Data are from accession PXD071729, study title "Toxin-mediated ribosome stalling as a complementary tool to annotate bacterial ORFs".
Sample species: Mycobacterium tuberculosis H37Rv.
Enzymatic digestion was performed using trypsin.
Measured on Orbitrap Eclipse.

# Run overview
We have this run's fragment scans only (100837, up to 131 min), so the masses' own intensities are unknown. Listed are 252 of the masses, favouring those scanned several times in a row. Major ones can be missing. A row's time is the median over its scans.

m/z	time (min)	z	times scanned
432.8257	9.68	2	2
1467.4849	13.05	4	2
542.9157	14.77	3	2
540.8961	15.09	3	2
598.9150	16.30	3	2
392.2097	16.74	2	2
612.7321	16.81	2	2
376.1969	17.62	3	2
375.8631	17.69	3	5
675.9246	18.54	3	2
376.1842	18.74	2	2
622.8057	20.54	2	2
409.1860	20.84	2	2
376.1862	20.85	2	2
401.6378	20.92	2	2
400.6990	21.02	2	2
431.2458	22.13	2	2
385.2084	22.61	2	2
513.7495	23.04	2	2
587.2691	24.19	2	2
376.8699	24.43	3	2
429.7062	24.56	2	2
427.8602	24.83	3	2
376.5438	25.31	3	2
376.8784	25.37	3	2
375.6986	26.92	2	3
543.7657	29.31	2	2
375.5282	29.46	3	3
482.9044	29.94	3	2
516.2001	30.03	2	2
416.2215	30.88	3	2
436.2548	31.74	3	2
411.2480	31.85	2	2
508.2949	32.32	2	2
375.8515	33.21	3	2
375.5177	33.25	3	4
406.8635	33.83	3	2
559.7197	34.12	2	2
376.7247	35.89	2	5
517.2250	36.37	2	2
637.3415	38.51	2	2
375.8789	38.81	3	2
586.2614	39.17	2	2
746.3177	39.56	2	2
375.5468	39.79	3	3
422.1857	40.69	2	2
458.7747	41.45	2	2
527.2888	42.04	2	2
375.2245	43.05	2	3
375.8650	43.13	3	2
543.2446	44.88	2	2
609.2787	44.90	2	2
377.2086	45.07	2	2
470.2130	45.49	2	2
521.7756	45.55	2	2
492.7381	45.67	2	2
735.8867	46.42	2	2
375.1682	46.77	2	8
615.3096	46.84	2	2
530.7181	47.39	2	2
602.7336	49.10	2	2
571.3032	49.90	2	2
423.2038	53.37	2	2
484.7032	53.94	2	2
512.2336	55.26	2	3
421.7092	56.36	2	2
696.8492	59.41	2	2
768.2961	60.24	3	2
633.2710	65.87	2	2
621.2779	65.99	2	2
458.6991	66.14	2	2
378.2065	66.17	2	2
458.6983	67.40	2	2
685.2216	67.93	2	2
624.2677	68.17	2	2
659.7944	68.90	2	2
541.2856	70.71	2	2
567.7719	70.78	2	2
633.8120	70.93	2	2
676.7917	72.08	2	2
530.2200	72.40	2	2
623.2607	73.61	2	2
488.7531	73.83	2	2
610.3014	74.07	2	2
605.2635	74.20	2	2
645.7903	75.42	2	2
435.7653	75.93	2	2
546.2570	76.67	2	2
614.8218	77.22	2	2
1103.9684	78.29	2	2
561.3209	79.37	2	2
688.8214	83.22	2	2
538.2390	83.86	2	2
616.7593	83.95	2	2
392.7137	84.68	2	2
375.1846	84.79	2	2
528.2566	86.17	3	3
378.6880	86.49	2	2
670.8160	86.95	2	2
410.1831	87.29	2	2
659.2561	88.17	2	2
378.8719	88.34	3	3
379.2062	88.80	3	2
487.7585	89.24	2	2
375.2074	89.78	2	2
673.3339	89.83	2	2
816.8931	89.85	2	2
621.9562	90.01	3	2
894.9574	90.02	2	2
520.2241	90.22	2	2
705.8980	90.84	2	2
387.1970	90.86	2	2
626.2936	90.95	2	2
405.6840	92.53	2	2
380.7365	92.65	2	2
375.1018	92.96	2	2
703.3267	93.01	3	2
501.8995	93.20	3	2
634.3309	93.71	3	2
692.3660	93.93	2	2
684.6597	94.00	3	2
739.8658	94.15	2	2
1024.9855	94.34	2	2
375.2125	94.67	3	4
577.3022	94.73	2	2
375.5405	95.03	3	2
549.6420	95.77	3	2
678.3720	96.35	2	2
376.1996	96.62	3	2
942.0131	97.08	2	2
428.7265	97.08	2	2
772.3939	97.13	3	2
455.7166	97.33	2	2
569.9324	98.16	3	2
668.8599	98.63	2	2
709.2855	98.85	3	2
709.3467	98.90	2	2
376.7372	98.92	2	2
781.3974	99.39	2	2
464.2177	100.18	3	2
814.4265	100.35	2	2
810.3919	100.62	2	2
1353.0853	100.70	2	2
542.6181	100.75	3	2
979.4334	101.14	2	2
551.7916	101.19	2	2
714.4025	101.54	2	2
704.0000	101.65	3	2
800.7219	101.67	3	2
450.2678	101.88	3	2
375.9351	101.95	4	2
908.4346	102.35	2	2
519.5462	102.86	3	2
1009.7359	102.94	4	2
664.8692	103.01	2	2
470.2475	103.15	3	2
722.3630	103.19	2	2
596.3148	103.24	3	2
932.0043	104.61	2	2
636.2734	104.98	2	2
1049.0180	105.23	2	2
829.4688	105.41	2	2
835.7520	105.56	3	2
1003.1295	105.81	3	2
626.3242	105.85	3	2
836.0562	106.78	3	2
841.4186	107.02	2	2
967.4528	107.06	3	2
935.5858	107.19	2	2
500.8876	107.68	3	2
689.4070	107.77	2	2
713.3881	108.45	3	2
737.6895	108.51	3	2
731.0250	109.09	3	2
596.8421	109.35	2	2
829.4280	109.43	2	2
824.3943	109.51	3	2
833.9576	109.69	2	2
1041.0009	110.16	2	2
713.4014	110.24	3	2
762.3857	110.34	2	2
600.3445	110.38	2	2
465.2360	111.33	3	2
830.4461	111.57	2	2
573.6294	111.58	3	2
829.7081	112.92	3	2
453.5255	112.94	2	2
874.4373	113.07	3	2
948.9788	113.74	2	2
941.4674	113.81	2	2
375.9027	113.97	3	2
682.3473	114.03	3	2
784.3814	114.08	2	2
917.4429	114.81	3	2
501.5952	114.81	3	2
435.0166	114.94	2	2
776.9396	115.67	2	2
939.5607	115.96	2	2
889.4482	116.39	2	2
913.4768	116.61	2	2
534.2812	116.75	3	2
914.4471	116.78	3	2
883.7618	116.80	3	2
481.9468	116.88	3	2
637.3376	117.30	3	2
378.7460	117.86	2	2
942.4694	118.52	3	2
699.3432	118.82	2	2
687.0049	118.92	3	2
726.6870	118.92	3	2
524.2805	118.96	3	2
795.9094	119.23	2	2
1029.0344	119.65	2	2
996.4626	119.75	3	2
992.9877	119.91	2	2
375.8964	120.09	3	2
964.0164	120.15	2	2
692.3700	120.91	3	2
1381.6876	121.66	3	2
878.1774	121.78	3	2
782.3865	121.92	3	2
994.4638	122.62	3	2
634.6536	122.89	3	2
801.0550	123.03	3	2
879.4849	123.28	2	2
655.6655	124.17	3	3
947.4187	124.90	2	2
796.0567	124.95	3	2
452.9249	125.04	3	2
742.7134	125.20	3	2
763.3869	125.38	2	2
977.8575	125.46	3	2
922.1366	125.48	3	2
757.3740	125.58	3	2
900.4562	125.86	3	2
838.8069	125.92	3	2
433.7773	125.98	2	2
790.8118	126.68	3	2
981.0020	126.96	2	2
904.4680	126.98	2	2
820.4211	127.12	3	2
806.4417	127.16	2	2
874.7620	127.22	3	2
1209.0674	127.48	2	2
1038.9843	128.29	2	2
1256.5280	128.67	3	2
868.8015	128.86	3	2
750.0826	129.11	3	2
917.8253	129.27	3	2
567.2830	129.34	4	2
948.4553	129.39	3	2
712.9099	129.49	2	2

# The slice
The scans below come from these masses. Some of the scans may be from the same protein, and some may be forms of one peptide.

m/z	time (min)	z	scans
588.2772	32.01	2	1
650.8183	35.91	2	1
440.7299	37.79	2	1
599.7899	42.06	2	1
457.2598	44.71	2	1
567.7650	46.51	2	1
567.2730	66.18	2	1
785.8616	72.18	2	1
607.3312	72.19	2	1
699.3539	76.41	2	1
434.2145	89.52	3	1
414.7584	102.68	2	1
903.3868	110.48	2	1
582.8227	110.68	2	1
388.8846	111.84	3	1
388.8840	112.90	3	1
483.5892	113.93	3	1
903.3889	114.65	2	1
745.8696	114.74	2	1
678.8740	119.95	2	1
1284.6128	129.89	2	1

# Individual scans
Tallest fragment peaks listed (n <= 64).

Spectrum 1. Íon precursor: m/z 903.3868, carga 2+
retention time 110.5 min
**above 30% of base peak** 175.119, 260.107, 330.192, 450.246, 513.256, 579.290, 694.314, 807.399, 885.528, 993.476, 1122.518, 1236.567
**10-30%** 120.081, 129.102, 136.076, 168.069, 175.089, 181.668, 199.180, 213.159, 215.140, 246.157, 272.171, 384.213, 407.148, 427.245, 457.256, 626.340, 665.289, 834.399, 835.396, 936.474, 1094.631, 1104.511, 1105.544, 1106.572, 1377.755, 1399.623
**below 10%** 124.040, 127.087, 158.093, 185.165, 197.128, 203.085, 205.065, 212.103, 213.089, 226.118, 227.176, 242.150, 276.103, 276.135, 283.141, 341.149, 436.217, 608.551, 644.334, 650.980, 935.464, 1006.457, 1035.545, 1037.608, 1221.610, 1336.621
Top hit: MAGM[+15.9949]YNEWLDEGFAR, 98%
From: Putative coenzyme F420-dependent oxidoreductase Rv3520c (Rv3520c, O53565)
Ion assignments:
ion	m/z
y8	993.476
y5	579.290
b3	260.107
y7	807.399
y6	694.314
y1	175.119
y9	1122.518
y4	450.246
y10	1236.567
immonium F	120.081
y11	1399.623
immonium Y	136.076
y2	246.157
a2	175.089
y9-H2O	1104.511
internal-AGM[+15.9949]	276.103
y1-NH3	158.093
b2	203.085
internal-GM[+15.9949]	205.065
internal-GFA	276.135

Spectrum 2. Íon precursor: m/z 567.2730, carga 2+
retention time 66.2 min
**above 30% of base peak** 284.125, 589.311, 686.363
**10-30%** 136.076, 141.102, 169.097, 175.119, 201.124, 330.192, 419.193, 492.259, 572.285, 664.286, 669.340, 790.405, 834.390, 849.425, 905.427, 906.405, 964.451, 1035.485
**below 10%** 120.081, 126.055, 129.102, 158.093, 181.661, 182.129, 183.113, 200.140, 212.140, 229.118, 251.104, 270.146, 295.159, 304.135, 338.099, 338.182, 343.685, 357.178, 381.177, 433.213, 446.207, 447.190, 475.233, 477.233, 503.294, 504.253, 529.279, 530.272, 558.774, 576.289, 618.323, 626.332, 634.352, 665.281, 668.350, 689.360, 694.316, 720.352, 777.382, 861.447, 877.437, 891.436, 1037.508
Top hit: DIAGIC[+57.0215]SANGR, 99%
From: Phosphoribosylformylglycinamidine synthase subunit PurQ (purQ, P9WHL5)
Ion assignments:
ion	m/z
a2	201.124
y6	664.286
y9	905.427
y8	834.390
y1	175.119
y5	504.253
b2	229.118
b4	357.178
y1-NH3	158.093

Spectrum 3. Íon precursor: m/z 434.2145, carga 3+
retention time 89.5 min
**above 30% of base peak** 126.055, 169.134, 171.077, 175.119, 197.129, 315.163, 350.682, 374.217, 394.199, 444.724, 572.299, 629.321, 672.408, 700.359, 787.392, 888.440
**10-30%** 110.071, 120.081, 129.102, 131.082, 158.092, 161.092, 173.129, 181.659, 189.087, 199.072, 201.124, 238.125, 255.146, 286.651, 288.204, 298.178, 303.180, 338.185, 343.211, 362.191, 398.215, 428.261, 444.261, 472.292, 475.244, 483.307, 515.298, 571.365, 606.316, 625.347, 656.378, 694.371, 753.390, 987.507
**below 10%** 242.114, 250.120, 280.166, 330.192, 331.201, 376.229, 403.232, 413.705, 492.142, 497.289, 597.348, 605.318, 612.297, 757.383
Top hit: ESPVTSAGPHYR, 99%
From: Putative coenzyme F420-dependent oxidoreductase Rv3520c (Rv3520c, O53565)
Ion assignments:
ion	m/z
internal-PV-CO	169.134
y7	787.392
y5	629.321
y6	700.359
y1	175.119
y8	888.440
y8²⁺	444.724
y7²⁺	394.199
y5²⁺	315.163
y4	572.299
y6²⁺	350.682
internal-PV	197.129
a2	189.087
y3	475.244
y2	338.185
y4²⁺	286.651
y10³⁺	362.191
y1-NH3	158.092
y3²⁺	238.125
internal-VT	201.124
b2-H2O	199.072
internal-VT-CO	173.129
y9	987.507
immonium H	110.071
internal-PVT	298.178
y5-NH3	612.297
internal-PVT-H2O	280.166
Likely interfering peptide: RPGSIGGC[+57.0215]ATPAR, charge 3, m/z 433.89; its peaks: y3 343.211, b4 398.215, y4 444.261, y5 515.298, b7 625.347

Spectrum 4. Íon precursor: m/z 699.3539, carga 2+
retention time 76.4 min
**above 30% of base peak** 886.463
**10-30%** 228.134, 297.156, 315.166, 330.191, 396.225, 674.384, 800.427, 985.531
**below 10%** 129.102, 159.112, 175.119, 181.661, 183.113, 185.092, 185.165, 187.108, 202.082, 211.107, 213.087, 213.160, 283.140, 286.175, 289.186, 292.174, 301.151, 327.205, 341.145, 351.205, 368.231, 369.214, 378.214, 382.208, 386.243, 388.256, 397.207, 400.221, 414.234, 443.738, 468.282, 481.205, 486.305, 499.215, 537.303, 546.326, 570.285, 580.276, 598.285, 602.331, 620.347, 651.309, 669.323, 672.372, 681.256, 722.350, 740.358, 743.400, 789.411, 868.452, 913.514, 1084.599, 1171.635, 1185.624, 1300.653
Top hit: PDSGQLGAADTPLR, 90%
From: 2,5-diamino-6-ribosylamino-4(3H)-pyrimidinone 5'-phosphate reductase (ribD2, A0A045IH52)
Ion assignments:
ion	m/z
y8	800.427
b6-H2O	580.276
b6	598.285
y3-NH3	368.231
y9	913.514
y4	486.305
y1	175.119
y12	1185.624
b2	213.087
y13	1300.653
y6	672.372
a2	185.092
y7	743.400
Likely interfering peptide: LNSVVPDGAGTVAAK, charge 2, m/z 699.88; its peaks: b2 228.134, y3 289.186, b3 315.166, y4 388.256, b4 414.234, y6 546.326, y8 674.384, y9 789.411, y10 886.463, y11 985.531, y12 1084.599, y13 1171.635

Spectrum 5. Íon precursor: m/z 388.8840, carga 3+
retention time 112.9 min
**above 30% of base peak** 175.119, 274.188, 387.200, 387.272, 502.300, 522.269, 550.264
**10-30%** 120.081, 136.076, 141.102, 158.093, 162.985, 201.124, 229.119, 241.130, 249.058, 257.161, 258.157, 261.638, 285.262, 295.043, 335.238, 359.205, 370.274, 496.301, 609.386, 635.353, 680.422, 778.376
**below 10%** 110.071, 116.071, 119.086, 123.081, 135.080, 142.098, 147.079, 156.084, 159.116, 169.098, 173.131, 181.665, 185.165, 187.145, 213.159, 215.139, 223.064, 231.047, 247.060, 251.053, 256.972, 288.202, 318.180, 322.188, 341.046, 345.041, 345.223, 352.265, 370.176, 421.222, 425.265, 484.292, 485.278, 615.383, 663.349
Top hit: TREYIDIVR, 99%
From: Putative coenzyme F420-dependent oxidoreductase Rv3520c (Rv3520c, O53565)
Ion assignments:
ion	m/z
y4	502.300
b4	550.264
a4	522.269
y1	175.119
b3	387.200
y3	387.272
y2	274.188
immonium Y	136.076
internal-ID-CO	201.124
a3	359.205
b2-NH3	241.130
y2-NH3	257.161
b2	258.157
internal-ID	229.119
y1-NH3	158.093
b6	778.376
a5	635.353
y4-H2O	484.292
b5	663.349
internal-IV-CO	185.165
b3-NH3	370.176
internal-IV	213.159
y4-NH3	485.278
y5	615.383

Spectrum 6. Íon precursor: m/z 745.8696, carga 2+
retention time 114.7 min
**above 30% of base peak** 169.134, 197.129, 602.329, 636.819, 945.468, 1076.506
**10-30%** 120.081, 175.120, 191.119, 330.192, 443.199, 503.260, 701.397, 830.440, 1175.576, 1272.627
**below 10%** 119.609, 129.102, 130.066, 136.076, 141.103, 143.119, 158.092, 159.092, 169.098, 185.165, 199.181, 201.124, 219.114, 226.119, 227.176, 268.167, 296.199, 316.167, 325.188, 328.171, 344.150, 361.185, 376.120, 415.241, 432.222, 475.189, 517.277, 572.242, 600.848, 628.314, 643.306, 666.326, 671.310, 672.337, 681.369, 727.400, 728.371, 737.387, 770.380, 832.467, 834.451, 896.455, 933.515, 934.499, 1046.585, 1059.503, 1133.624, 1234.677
Top hit: FAPVMDEVVAAADR, 99%
From: Phosphoribosylformylglycinamidine synthase subunit PurQ (purQ, P9WHL5)
Ion assignments:
ion	m/z
y10	1076.506
y9	945.468
internal-PV-CO	169.134
y12²⁺	636.819
y6	602.329
internal-PV	197.129
y8	830.440
y11	1175.576
y5	503.260
y7	701.397
y12	1272.627
immonium F	120.081
y1	175.120
internal-PVMD	443.199
a2	191.119
y4	432.222
internal-PVMDEV	671.310
internal-PVMDE	572.242
b2	219.114
internal-PVM	328.171
y13²⁺	672.337
y3	361.185
b3	316.167
internal-AP	169.098
internal-APV	268.167
y1-NH3	158.092
internal-MDE	376.120
internal-VMDE	475.189
internal-AP-CO	141.103

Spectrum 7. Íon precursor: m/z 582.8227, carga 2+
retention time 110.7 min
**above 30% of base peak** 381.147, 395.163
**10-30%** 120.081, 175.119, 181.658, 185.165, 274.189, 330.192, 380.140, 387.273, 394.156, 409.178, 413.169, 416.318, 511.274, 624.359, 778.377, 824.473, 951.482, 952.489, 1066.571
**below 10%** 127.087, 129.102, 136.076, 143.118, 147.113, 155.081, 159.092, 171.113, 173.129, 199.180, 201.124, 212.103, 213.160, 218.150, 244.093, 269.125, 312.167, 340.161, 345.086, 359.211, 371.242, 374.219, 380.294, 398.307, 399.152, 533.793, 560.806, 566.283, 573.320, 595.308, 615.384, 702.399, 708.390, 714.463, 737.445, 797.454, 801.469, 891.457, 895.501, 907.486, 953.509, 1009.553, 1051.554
The same neutral mass as scan 5, in a different charge state, but 2 min earlier. Shared peaks include scan 5's b6, y1, y2, y3 and y5.
Top hit: TREYIDIVR, 90%
From: Putative coenzyme F420-dependent oxidoreductase Rv3520c (Rv3520c, O53565)
Ion assignments:
ion	m/z
y1	175.119
b6	778.377
y3	387.273
y2	274.189
y5	615.384
y7	907.486
b7	891.457
immonium Y	136.076

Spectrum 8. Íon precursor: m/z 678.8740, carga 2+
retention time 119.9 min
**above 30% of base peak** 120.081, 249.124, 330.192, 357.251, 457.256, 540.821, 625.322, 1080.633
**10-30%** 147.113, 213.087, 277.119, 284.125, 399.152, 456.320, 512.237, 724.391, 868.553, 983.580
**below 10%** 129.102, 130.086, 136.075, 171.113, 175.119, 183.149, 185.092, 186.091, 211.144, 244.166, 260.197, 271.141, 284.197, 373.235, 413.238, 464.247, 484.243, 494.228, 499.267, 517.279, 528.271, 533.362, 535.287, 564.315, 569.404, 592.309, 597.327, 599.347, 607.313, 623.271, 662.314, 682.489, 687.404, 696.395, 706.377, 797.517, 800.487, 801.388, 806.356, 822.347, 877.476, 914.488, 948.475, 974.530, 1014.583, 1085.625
Top hit: FEPDADLLVPLK, 99%
From: Phosphoribosylformylglycinamidine synthase subunit PurQ (purQ, P9WHL5)
Ion assignments:
ion	m/z
y3	357.251
y10²⁺	540.821
a2	249.124
y10	1080.633
immonium F	120.081
internal-PDADLL	625.322
y9	983.580
internal-PDAD	399.152
y8	868.553
b2	277.119
internal-PD	213.087
y4	456.320
internal-PDADL	512.237
y1	147.113
internal-PDA	284.125
y6	682.489
y1-H2O	129.102
y7	797.517
y5	569.404
internal-PD-CO	185.092
y2	260.197
internal-PL-CO	183.149
y1-NH3	130.086
internal-PL	211.144
internal-ADLL	413.238

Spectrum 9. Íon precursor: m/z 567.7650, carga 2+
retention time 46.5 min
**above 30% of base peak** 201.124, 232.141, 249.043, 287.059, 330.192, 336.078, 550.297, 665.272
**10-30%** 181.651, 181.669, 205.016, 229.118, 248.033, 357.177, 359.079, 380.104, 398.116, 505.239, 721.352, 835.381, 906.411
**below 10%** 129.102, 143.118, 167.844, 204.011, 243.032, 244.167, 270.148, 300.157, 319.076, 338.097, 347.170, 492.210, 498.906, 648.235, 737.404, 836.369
Relative to scan 2, this peptide measures about 0.98 Da heavier. Recurring here: that scan's b2 and b4. Moved by the same mass: that scan's y5 to 505.239, y6 to 665.272, y8 to 835.381, y9 to 906.411.
Top hit: DIAGIC[+57.0215]SAN[+0.9840]GR, 99%
From: Phosphoribosylformylglycinamidine synthase subunit PurQ (purQ, P9WHL5)
Ion assignments:
ion	m/z
a2	201.124
y2	232.141
y6	665.272
y8	835.381
y9	906.411
b2	229.118
y5	505.239
b4	357.177
b3	300.157
y3	347.170
y6-NH3	648.235

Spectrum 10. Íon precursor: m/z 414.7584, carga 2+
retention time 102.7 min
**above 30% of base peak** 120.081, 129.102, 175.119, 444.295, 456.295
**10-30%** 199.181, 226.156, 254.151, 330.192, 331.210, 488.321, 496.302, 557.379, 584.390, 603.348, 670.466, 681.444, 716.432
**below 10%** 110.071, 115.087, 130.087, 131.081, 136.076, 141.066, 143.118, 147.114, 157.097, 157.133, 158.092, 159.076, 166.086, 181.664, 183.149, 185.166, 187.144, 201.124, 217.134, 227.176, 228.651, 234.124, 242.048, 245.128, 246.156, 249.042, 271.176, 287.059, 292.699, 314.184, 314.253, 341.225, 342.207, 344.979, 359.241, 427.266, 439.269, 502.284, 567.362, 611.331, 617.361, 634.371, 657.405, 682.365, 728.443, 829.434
Top hit: FPKPLAR, 99%
From: Putative coenzyme F420-dependent oxidoreductase Rv3520c (Rv3520c, O53565)
Ion assignments:
ion	m/z
y4	456.295
y1	175.119
immonium F	120.081
y5	584.390
y6	681.444
y6²⁺	341.225
y1-NH3	158.092
a2	217.134
b2	245.128
y4-NH3	439.269
y2	246.156
y3	359.241
y4²⁺	228.651
y5²⁺	292.699
y5-NH3	567.362
Likely interfering peptide: GTLLLGVR, charge 2, m/z 414.77; its peaks: b2 159.076, y3 331.210, y4 444.295, y5 557.379, y6 670.466

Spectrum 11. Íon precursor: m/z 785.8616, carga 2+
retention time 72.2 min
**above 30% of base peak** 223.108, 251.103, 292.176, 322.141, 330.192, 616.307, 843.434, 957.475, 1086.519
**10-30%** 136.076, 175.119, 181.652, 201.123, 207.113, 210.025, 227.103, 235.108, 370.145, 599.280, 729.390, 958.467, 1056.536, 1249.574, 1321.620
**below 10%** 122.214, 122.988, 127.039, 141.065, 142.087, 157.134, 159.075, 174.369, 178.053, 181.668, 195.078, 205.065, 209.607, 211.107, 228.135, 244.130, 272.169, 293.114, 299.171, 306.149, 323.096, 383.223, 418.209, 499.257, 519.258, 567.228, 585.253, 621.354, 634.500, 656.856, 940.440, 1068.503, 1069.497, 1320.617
Top hit: SYAYENGGLPTNER, 99%
From: Ribonuclease 3 (rnc, P9WH03)
Ion assignments:
ion	m/z
y5	616.307
a2	223.108
y9	957.475
y8	843.434
b2	251.103
y10	1086.519
b3	322.141
immonium Y	136.076
y1	175.119
y11	1249.574
y5-NH3	599.280
y6	729.390
internal-YA-CO	207.113
y12 13C	1321.620
internal-YA	235.108
y10-NH3	1069.497
y4	519.258
y10-H2O	1068.503
y12	1320.617
internal-YE	293.114
y3	418.209
y9-NH3	940.440
internal-GGL	228.135

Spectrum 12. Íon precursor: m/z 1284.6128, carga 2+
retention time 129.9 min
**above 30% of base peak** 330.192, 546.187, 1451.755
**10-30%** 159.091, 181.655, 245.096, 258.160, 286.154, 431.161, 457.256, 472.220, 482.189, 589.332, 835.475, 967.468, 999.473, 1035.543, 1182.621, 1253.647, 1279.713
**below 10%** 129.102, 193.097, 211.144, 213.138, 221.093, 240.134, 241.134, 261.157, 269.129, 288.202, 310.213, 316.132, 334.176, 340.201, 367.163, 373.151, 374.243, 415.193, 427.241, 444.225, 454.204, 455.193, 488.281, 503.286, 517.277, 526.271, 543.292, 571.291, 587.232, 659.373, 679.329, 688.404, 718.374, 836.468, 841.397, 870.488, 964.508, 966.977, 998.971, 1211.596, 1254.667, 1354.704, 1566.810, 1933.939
Top hit: no peptide assigned

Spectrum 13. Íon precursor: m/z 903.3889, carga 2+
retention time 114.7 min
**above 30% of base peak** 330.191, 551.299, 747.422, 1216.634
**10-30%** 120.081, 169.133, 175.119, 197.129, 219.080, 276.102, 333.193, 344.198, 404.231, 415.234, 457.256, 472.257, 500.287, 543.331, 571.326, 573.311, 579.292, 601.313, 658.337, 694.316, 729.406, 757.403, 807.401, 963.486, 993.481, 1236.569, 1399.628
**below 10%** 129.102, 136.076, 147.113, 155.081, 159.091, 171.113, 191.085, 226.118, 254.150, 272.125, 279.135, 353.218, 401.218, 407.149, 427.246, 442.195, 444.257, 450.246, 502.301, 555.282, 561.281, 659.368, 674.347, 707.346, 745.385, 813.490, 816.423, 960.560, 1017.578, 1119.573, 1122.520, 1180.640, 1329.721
The same precursor as scan 1, but 4 min later. A modification may sit on another residue here, which would move the fragments between the two sites. Shared peaks include scan 1's y4, y5, y6, y7, y8, y9, y10 and y11.
Top hit: M[+15.9949]AGMYNEWLDEGFAR, 99%
From: Putative coenzyme F420-dependent oxidoreductase Rv3520c (Rv3520c, O53565)
Ion assignments:
ion	m/z
b2	219.080
y8	993.481
y10	1236.569
y7	807.401
b3	276.102
y6	694.316
y1	175.119
y11	1399.628
y5	579.292
immonium F	120.081
y9	1122.520
immonium Y	136.076
y4	450.246
b2-CH4SO	155.081
a2	191.085
immonium W	159.091
y5-H2O	561.281

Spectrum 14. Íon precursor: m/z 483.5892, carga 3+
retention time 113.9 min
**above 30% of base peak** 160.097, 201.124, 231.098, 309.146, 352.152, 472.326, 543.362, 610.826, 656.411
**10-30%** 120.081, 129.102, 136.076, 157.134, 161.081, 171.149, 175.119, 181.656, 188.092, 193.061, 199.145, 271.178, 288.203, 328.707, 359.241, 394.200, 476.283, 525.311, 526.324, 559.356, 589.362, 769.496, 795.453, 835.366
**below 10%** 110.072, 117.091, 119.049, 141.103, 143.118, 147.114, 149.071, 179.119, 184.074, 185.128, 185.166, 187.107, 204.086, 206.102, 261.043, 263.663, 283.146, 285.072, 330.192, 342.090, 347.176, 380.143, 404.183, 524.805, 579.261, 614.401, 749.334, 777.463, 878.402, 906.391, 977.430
Top hit: DLGDRDYAALALR, 99%
From: Conserved protein (Rv0074, O53619)
Ion assignments:
ion	m/z
y11²⁺	610.826
a2	201.124
y4	472.326
y5	543.362
y1	175.119
y3	359.241
y2-NH3	271.178
immonium Y	136.076
b7	835.366
y2	288.203
a8	878.402
b9	977.430
y7	777.463
y9²⁺	524.805
b8	906.391
y6	614.401

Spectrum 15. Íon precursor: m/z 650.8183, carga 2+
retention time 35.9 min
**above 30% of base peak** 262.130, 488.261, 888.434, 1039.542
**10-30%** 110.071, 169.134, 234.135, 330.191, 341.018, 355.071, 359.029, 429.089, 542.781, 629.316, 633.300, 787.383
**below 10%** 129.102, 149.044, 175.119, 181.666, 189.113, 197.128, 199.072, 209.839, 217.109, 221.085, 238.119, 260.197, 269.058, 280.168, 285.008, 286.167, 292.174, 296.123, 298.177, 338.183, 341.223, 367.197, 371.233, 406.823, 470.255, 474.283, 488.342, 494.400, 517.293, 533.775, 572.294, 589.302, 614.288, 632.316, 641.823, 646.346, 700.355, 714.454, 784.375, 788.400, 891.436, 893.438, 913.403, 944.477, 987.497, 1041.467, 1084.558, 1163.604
The same neutral mass as scan 3, at another charge, but 54 min earlier. The peaks in common include scan 3's y1, y2, y4, y5, y6, y7, y8 and y9.
Top hit: ESPVTSAGPHYR, 99%
From: Putative coenzyme F420-dependent oxidoreductase Rv3520c (Rv3520c, O53565)
Ion assignments:
ion	m/z
y8	888.434
y7	787.383
y10²⁺	542.781
immonium H	110.071
y5	629.316
y10	1084.558
y4	572.294
y6	700.355
y9	987.497
y1	175.119
internal-PVT	298.177
b3-H2O	296.123
b2-H2O	199.072
y10-H2O²⁺	533.775
y2	338.183
internal-PVT-H2O	280.168

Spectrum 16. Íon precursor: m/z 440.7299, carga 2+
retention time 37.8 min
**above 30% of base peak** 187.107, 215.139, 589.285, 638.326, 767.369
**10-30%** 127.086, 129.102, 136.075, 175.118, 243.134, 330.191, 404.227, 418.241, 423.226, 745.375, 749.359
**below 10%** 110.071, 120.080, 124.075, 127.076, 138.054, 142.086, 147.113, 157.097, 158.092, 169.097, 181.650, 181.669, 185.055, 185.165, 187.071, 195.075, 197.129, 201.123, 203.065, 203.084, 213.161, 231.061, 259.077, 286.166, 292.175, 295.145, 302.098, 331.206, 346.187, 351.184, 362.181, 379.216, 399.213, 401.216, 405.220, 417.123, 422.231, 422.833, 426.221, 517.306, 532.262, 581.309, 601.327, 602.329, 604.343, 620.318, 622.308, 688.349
Top hit: IEGYSGVR, 99%
From: 2,5-diamino-6-ribosylamino-4(3H)-pyrimidinone 5'-phosphate reductase (ribD2, A0A045IH52)
Ion assignments:
ion	m/z
y6	638.326
y7	767.369
a2	215.139
y1	175.118
b2	243.134
y4	418.241
immonium Y	136.075
y7-H2O	749.359
y3	331.206
y4-NH3	401.216
y5	581.309
y6-H2O	620.318
y1-NH3	158.092
Likely interfering peptide: DVDDEGVGGHRY, charge 3, m/z 440.19; its peaks: y4 532.262, y5 589.285, y6 688.349, y7 745.375

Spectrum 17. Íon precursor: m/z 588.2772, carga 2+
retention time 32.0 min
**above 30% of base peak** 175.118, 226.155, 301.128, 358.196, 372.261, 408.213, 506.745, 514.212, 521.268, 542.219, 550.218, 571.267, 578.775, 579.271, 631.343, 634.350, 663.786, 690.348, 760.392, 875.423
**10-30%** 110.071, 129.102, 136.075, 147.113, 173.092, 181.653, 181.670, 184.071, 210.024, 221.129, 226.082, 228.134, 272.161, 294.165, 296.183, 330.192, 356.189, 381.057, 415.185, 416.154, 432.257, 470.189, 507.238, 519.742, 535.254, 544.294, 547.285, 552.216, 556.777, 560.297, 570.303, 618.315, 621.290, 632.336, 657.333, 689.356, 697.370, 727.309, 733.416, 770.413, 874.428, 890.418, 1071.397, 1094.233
Top hit: YHDNVN[+0.9840]GSLR, 98%
From: Phosphoribosylformylglycinamidine synthase subunit PurQ (purQ, P9WHL5)
Ion assignments:
ion	m/z
y9²⁺	506.745
y8	875.423
y1	175.118
y7	760.392
p-H2O²⁺	579.271
b2	301.128
y5	547.285
y4	432.257
immonium H	110.071
immonium Y	136.075
b3	416.154

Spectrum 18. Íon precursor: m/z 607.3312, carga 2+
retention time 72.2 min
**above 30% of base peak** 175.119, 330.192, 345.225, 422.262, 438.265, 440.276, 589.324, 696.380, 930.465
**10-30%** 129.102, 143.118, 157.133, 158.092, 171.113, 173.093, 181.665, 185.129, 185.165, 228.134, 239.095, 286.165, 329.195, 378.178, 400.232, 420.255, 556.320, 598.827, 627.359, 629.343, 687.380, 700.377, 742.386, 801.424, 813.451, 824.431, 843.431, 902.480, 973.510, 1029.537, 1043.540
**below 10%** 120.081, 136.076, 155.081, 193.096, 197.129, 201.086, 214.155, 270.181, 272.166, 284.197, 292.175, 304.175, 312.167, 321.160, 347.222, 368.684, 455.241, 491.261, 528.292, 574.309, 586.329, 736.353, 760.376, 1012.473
Top hit: VALSTDAGVAPGR, 99%
From: Conserved protein (Rv0074, O53619)
Ion assignments:
ion	m/z
y10	930.465
y1	175.119
y6	556.320
y7	627.359
y9	843.431
y3	329.195
y8	742.386
y4	400.232
b2	171.113
a2	143.118
y11	1043.540
internal-AGV	228.134
y1-NH3	158.092
b3	284.197
y3-NH3	312.167

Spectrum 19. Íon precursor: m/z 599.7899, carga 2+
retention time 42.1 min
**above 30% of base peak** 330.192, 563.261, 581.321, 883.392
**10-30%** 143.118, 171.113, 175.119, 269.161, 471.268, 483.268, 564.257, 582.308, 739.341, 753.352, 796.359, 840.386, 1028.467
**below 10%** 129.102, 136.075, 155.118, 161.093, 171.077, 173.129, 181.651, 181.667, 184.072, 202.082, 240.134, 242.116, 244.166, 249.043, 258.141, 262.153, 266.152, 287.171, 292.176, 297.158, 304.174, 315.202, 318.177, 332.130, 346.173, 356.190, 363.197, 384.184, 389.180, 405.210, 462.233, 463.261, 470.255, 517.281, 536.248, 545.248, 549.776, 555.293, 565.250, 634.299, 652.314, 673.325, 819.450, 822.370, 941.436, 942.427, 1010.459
Top hit: VASTSTAW[+31.9898]TSR, 90%
From: Phosphoribosylformylglycinamidine synthase subunit PurQ (purQ, P9WHL5)
Ion assignments:
ion	m/z
y4-H2O	563.261
a2	143.118
y9	1028.467
b2	171.113
y7	840.386
y1	175.119
y6	753.352
y9-H2O	1010.459
y3-NH3	346.173
y8	941.436
y7-H2O	822.370
y3	363.197
y5-H2O	634.299
b3-H2O	240.134
y5	652.314
y2	262.153
b3	258.141

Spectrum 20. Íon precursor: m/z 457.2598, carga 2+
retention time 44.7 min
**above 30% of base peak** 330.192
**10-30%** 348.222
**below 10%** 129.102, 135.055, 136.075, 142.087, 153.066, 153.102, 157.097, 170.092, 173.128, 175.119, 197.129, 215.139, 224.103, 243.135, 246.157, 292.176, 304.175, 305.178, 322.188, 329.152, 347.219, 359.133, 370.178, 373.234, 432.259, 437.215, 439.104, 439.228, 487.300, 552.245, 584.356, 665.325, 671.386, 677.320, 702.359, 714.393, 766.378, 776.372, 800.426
Top hit: IESPALGAR, 90%
From: Possible lipid transfer protein or keto acyl-CoA thiolase Ltp4 (ltp4, O53567)
Ion assignments:
ion	m/z
y7	671.386
y1	175.119
a2	215.139
y2	246.157
y6	584.356
y8	800.426
b2	243.135
y5	487.300

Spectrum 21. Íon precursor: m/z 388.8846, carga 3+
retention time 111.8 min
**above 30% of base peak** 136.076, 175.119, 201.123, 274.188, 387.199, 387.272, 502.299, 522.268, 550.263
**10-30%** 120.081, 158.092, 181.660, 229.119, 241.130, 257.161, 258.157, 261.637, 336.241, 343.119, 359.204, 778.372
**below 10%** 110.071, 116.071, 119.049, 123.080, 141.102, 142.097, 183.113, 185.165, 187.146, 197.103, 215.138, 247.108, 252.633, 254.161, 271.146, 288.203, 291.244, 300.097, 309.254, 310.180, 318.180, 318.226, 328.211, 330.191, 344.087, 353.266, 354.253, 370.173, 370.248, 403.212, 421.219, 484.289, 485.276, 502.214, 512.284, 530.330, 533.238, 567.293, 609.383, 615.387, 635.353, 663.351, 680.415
The same neutral mass as scan 7, at another charge. Recurring here: scan 7's b6, y1, y2, y3 and y5.
Top hit: TREYIDIVR, 99%
From: Putative coenzyme F420-dependent oxidoreductase Rv3520c (Rv3520c, O53565)
Ion assignments:
ion	m/z
y4	502.299
b4	550.263
a4	522.268
b3	387.199
y1	175.119
y3	387.272
y2	274.188
internal-ID-CO	201.123
immonium Y	136.076
a3	359.204
b2-NH3	241.130
y2-NH3	257.161
b2	258.157
y1-NH3	158.092
internal-ID	229.119
b6	778.372
a5	635.353
y4-H2O	484.289
y4-NH3	485.276
b3-NH3	370.173
b5	663.351
y5	615.387
b4-NH3	533.238
y3-NH3	370.248

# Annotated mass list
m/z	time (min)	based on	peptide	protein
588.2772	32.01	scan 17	YHDNVN[+0.9840]GSLR	purQ
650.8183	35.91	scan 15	ESPVTSAGPHYR	Rv3520c
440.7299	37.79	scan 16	IEGYSGVR	ribD2
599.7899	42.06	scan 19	VASTSTAW[+31.9898]TSR	purQ
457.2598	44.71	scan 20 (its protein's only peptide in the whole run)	IESPALGAR	ltp4 (rests on one peptide)
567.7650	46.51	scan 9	DIAGIC[+57.0215]SAN[+0.9840]GR	purQ
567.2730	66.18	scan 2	DIAGIC[+57.0215]SANGR	purQ
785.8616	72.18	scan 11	SYAYENGGLPTNER	rnc
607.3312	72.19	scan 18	VALSTDAGVAPGR	Conserved protein (O53619)
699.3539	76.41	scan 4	PDSGQLGAADTPLR	ribD2
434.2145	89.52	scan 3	ESPVTSAGPHYR	Rv3520c
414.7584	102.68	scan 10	FPKPLAR	Rv3520c
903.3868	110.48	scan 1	MAGM[+15.9949]YNEWLDEGFAR	Rv3520c
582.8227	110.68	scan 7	TREYIDIVR	Rv3520c
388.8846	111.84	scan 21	TREYIDIVR	Rv3520c
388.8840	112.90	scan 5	TREYIDIVR	Rv3520c
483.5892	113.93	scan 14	DLGDRDYAALALR	Conserved protein (O53619)
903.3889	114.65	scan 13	M[+15.9949]AGMYNEWLDEGFAR	Rv3520c
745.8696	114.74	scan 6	FAPVMDEVVAAADR	purQ
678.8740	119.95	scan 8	FEPDADLLVPLK	purQ
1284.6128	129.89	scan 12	not assigned	-

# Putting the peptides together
- Scans 1, 3, 5, 7, 10, 13, 15 and 21: 4 peptides of Putative coenzyme F420-dependent oxidoreductase Rv3520c (Rv3520c, O53565). These scans cover residues 113-128, 134-145 and 202-216 of its 347 residues.
- Scans 2, 6, 8, 9, 17 and 19: 5 peptides of Phosphoribosylformylglycinamidine synthase subunit PurQ (purQ, P9WHL5). These scans cover residues 66-79, 120-142 and 168-188 of its 224 residues.
- Scans 4 and 16: 2 peptides of 2,5-diamino-6-ribosylamino-4(3H)-pyrimidinone 5'-phosphate reductase (ribD2, A0A045IH52). These scans cover residues 2-15 and 90-97 of its 258 residues.
- Scans 14 and 18: 2 peptides of Conserved protein (Rv0074, O53619). These scans cover residues 117-129 and 308-320 of its 411 residues.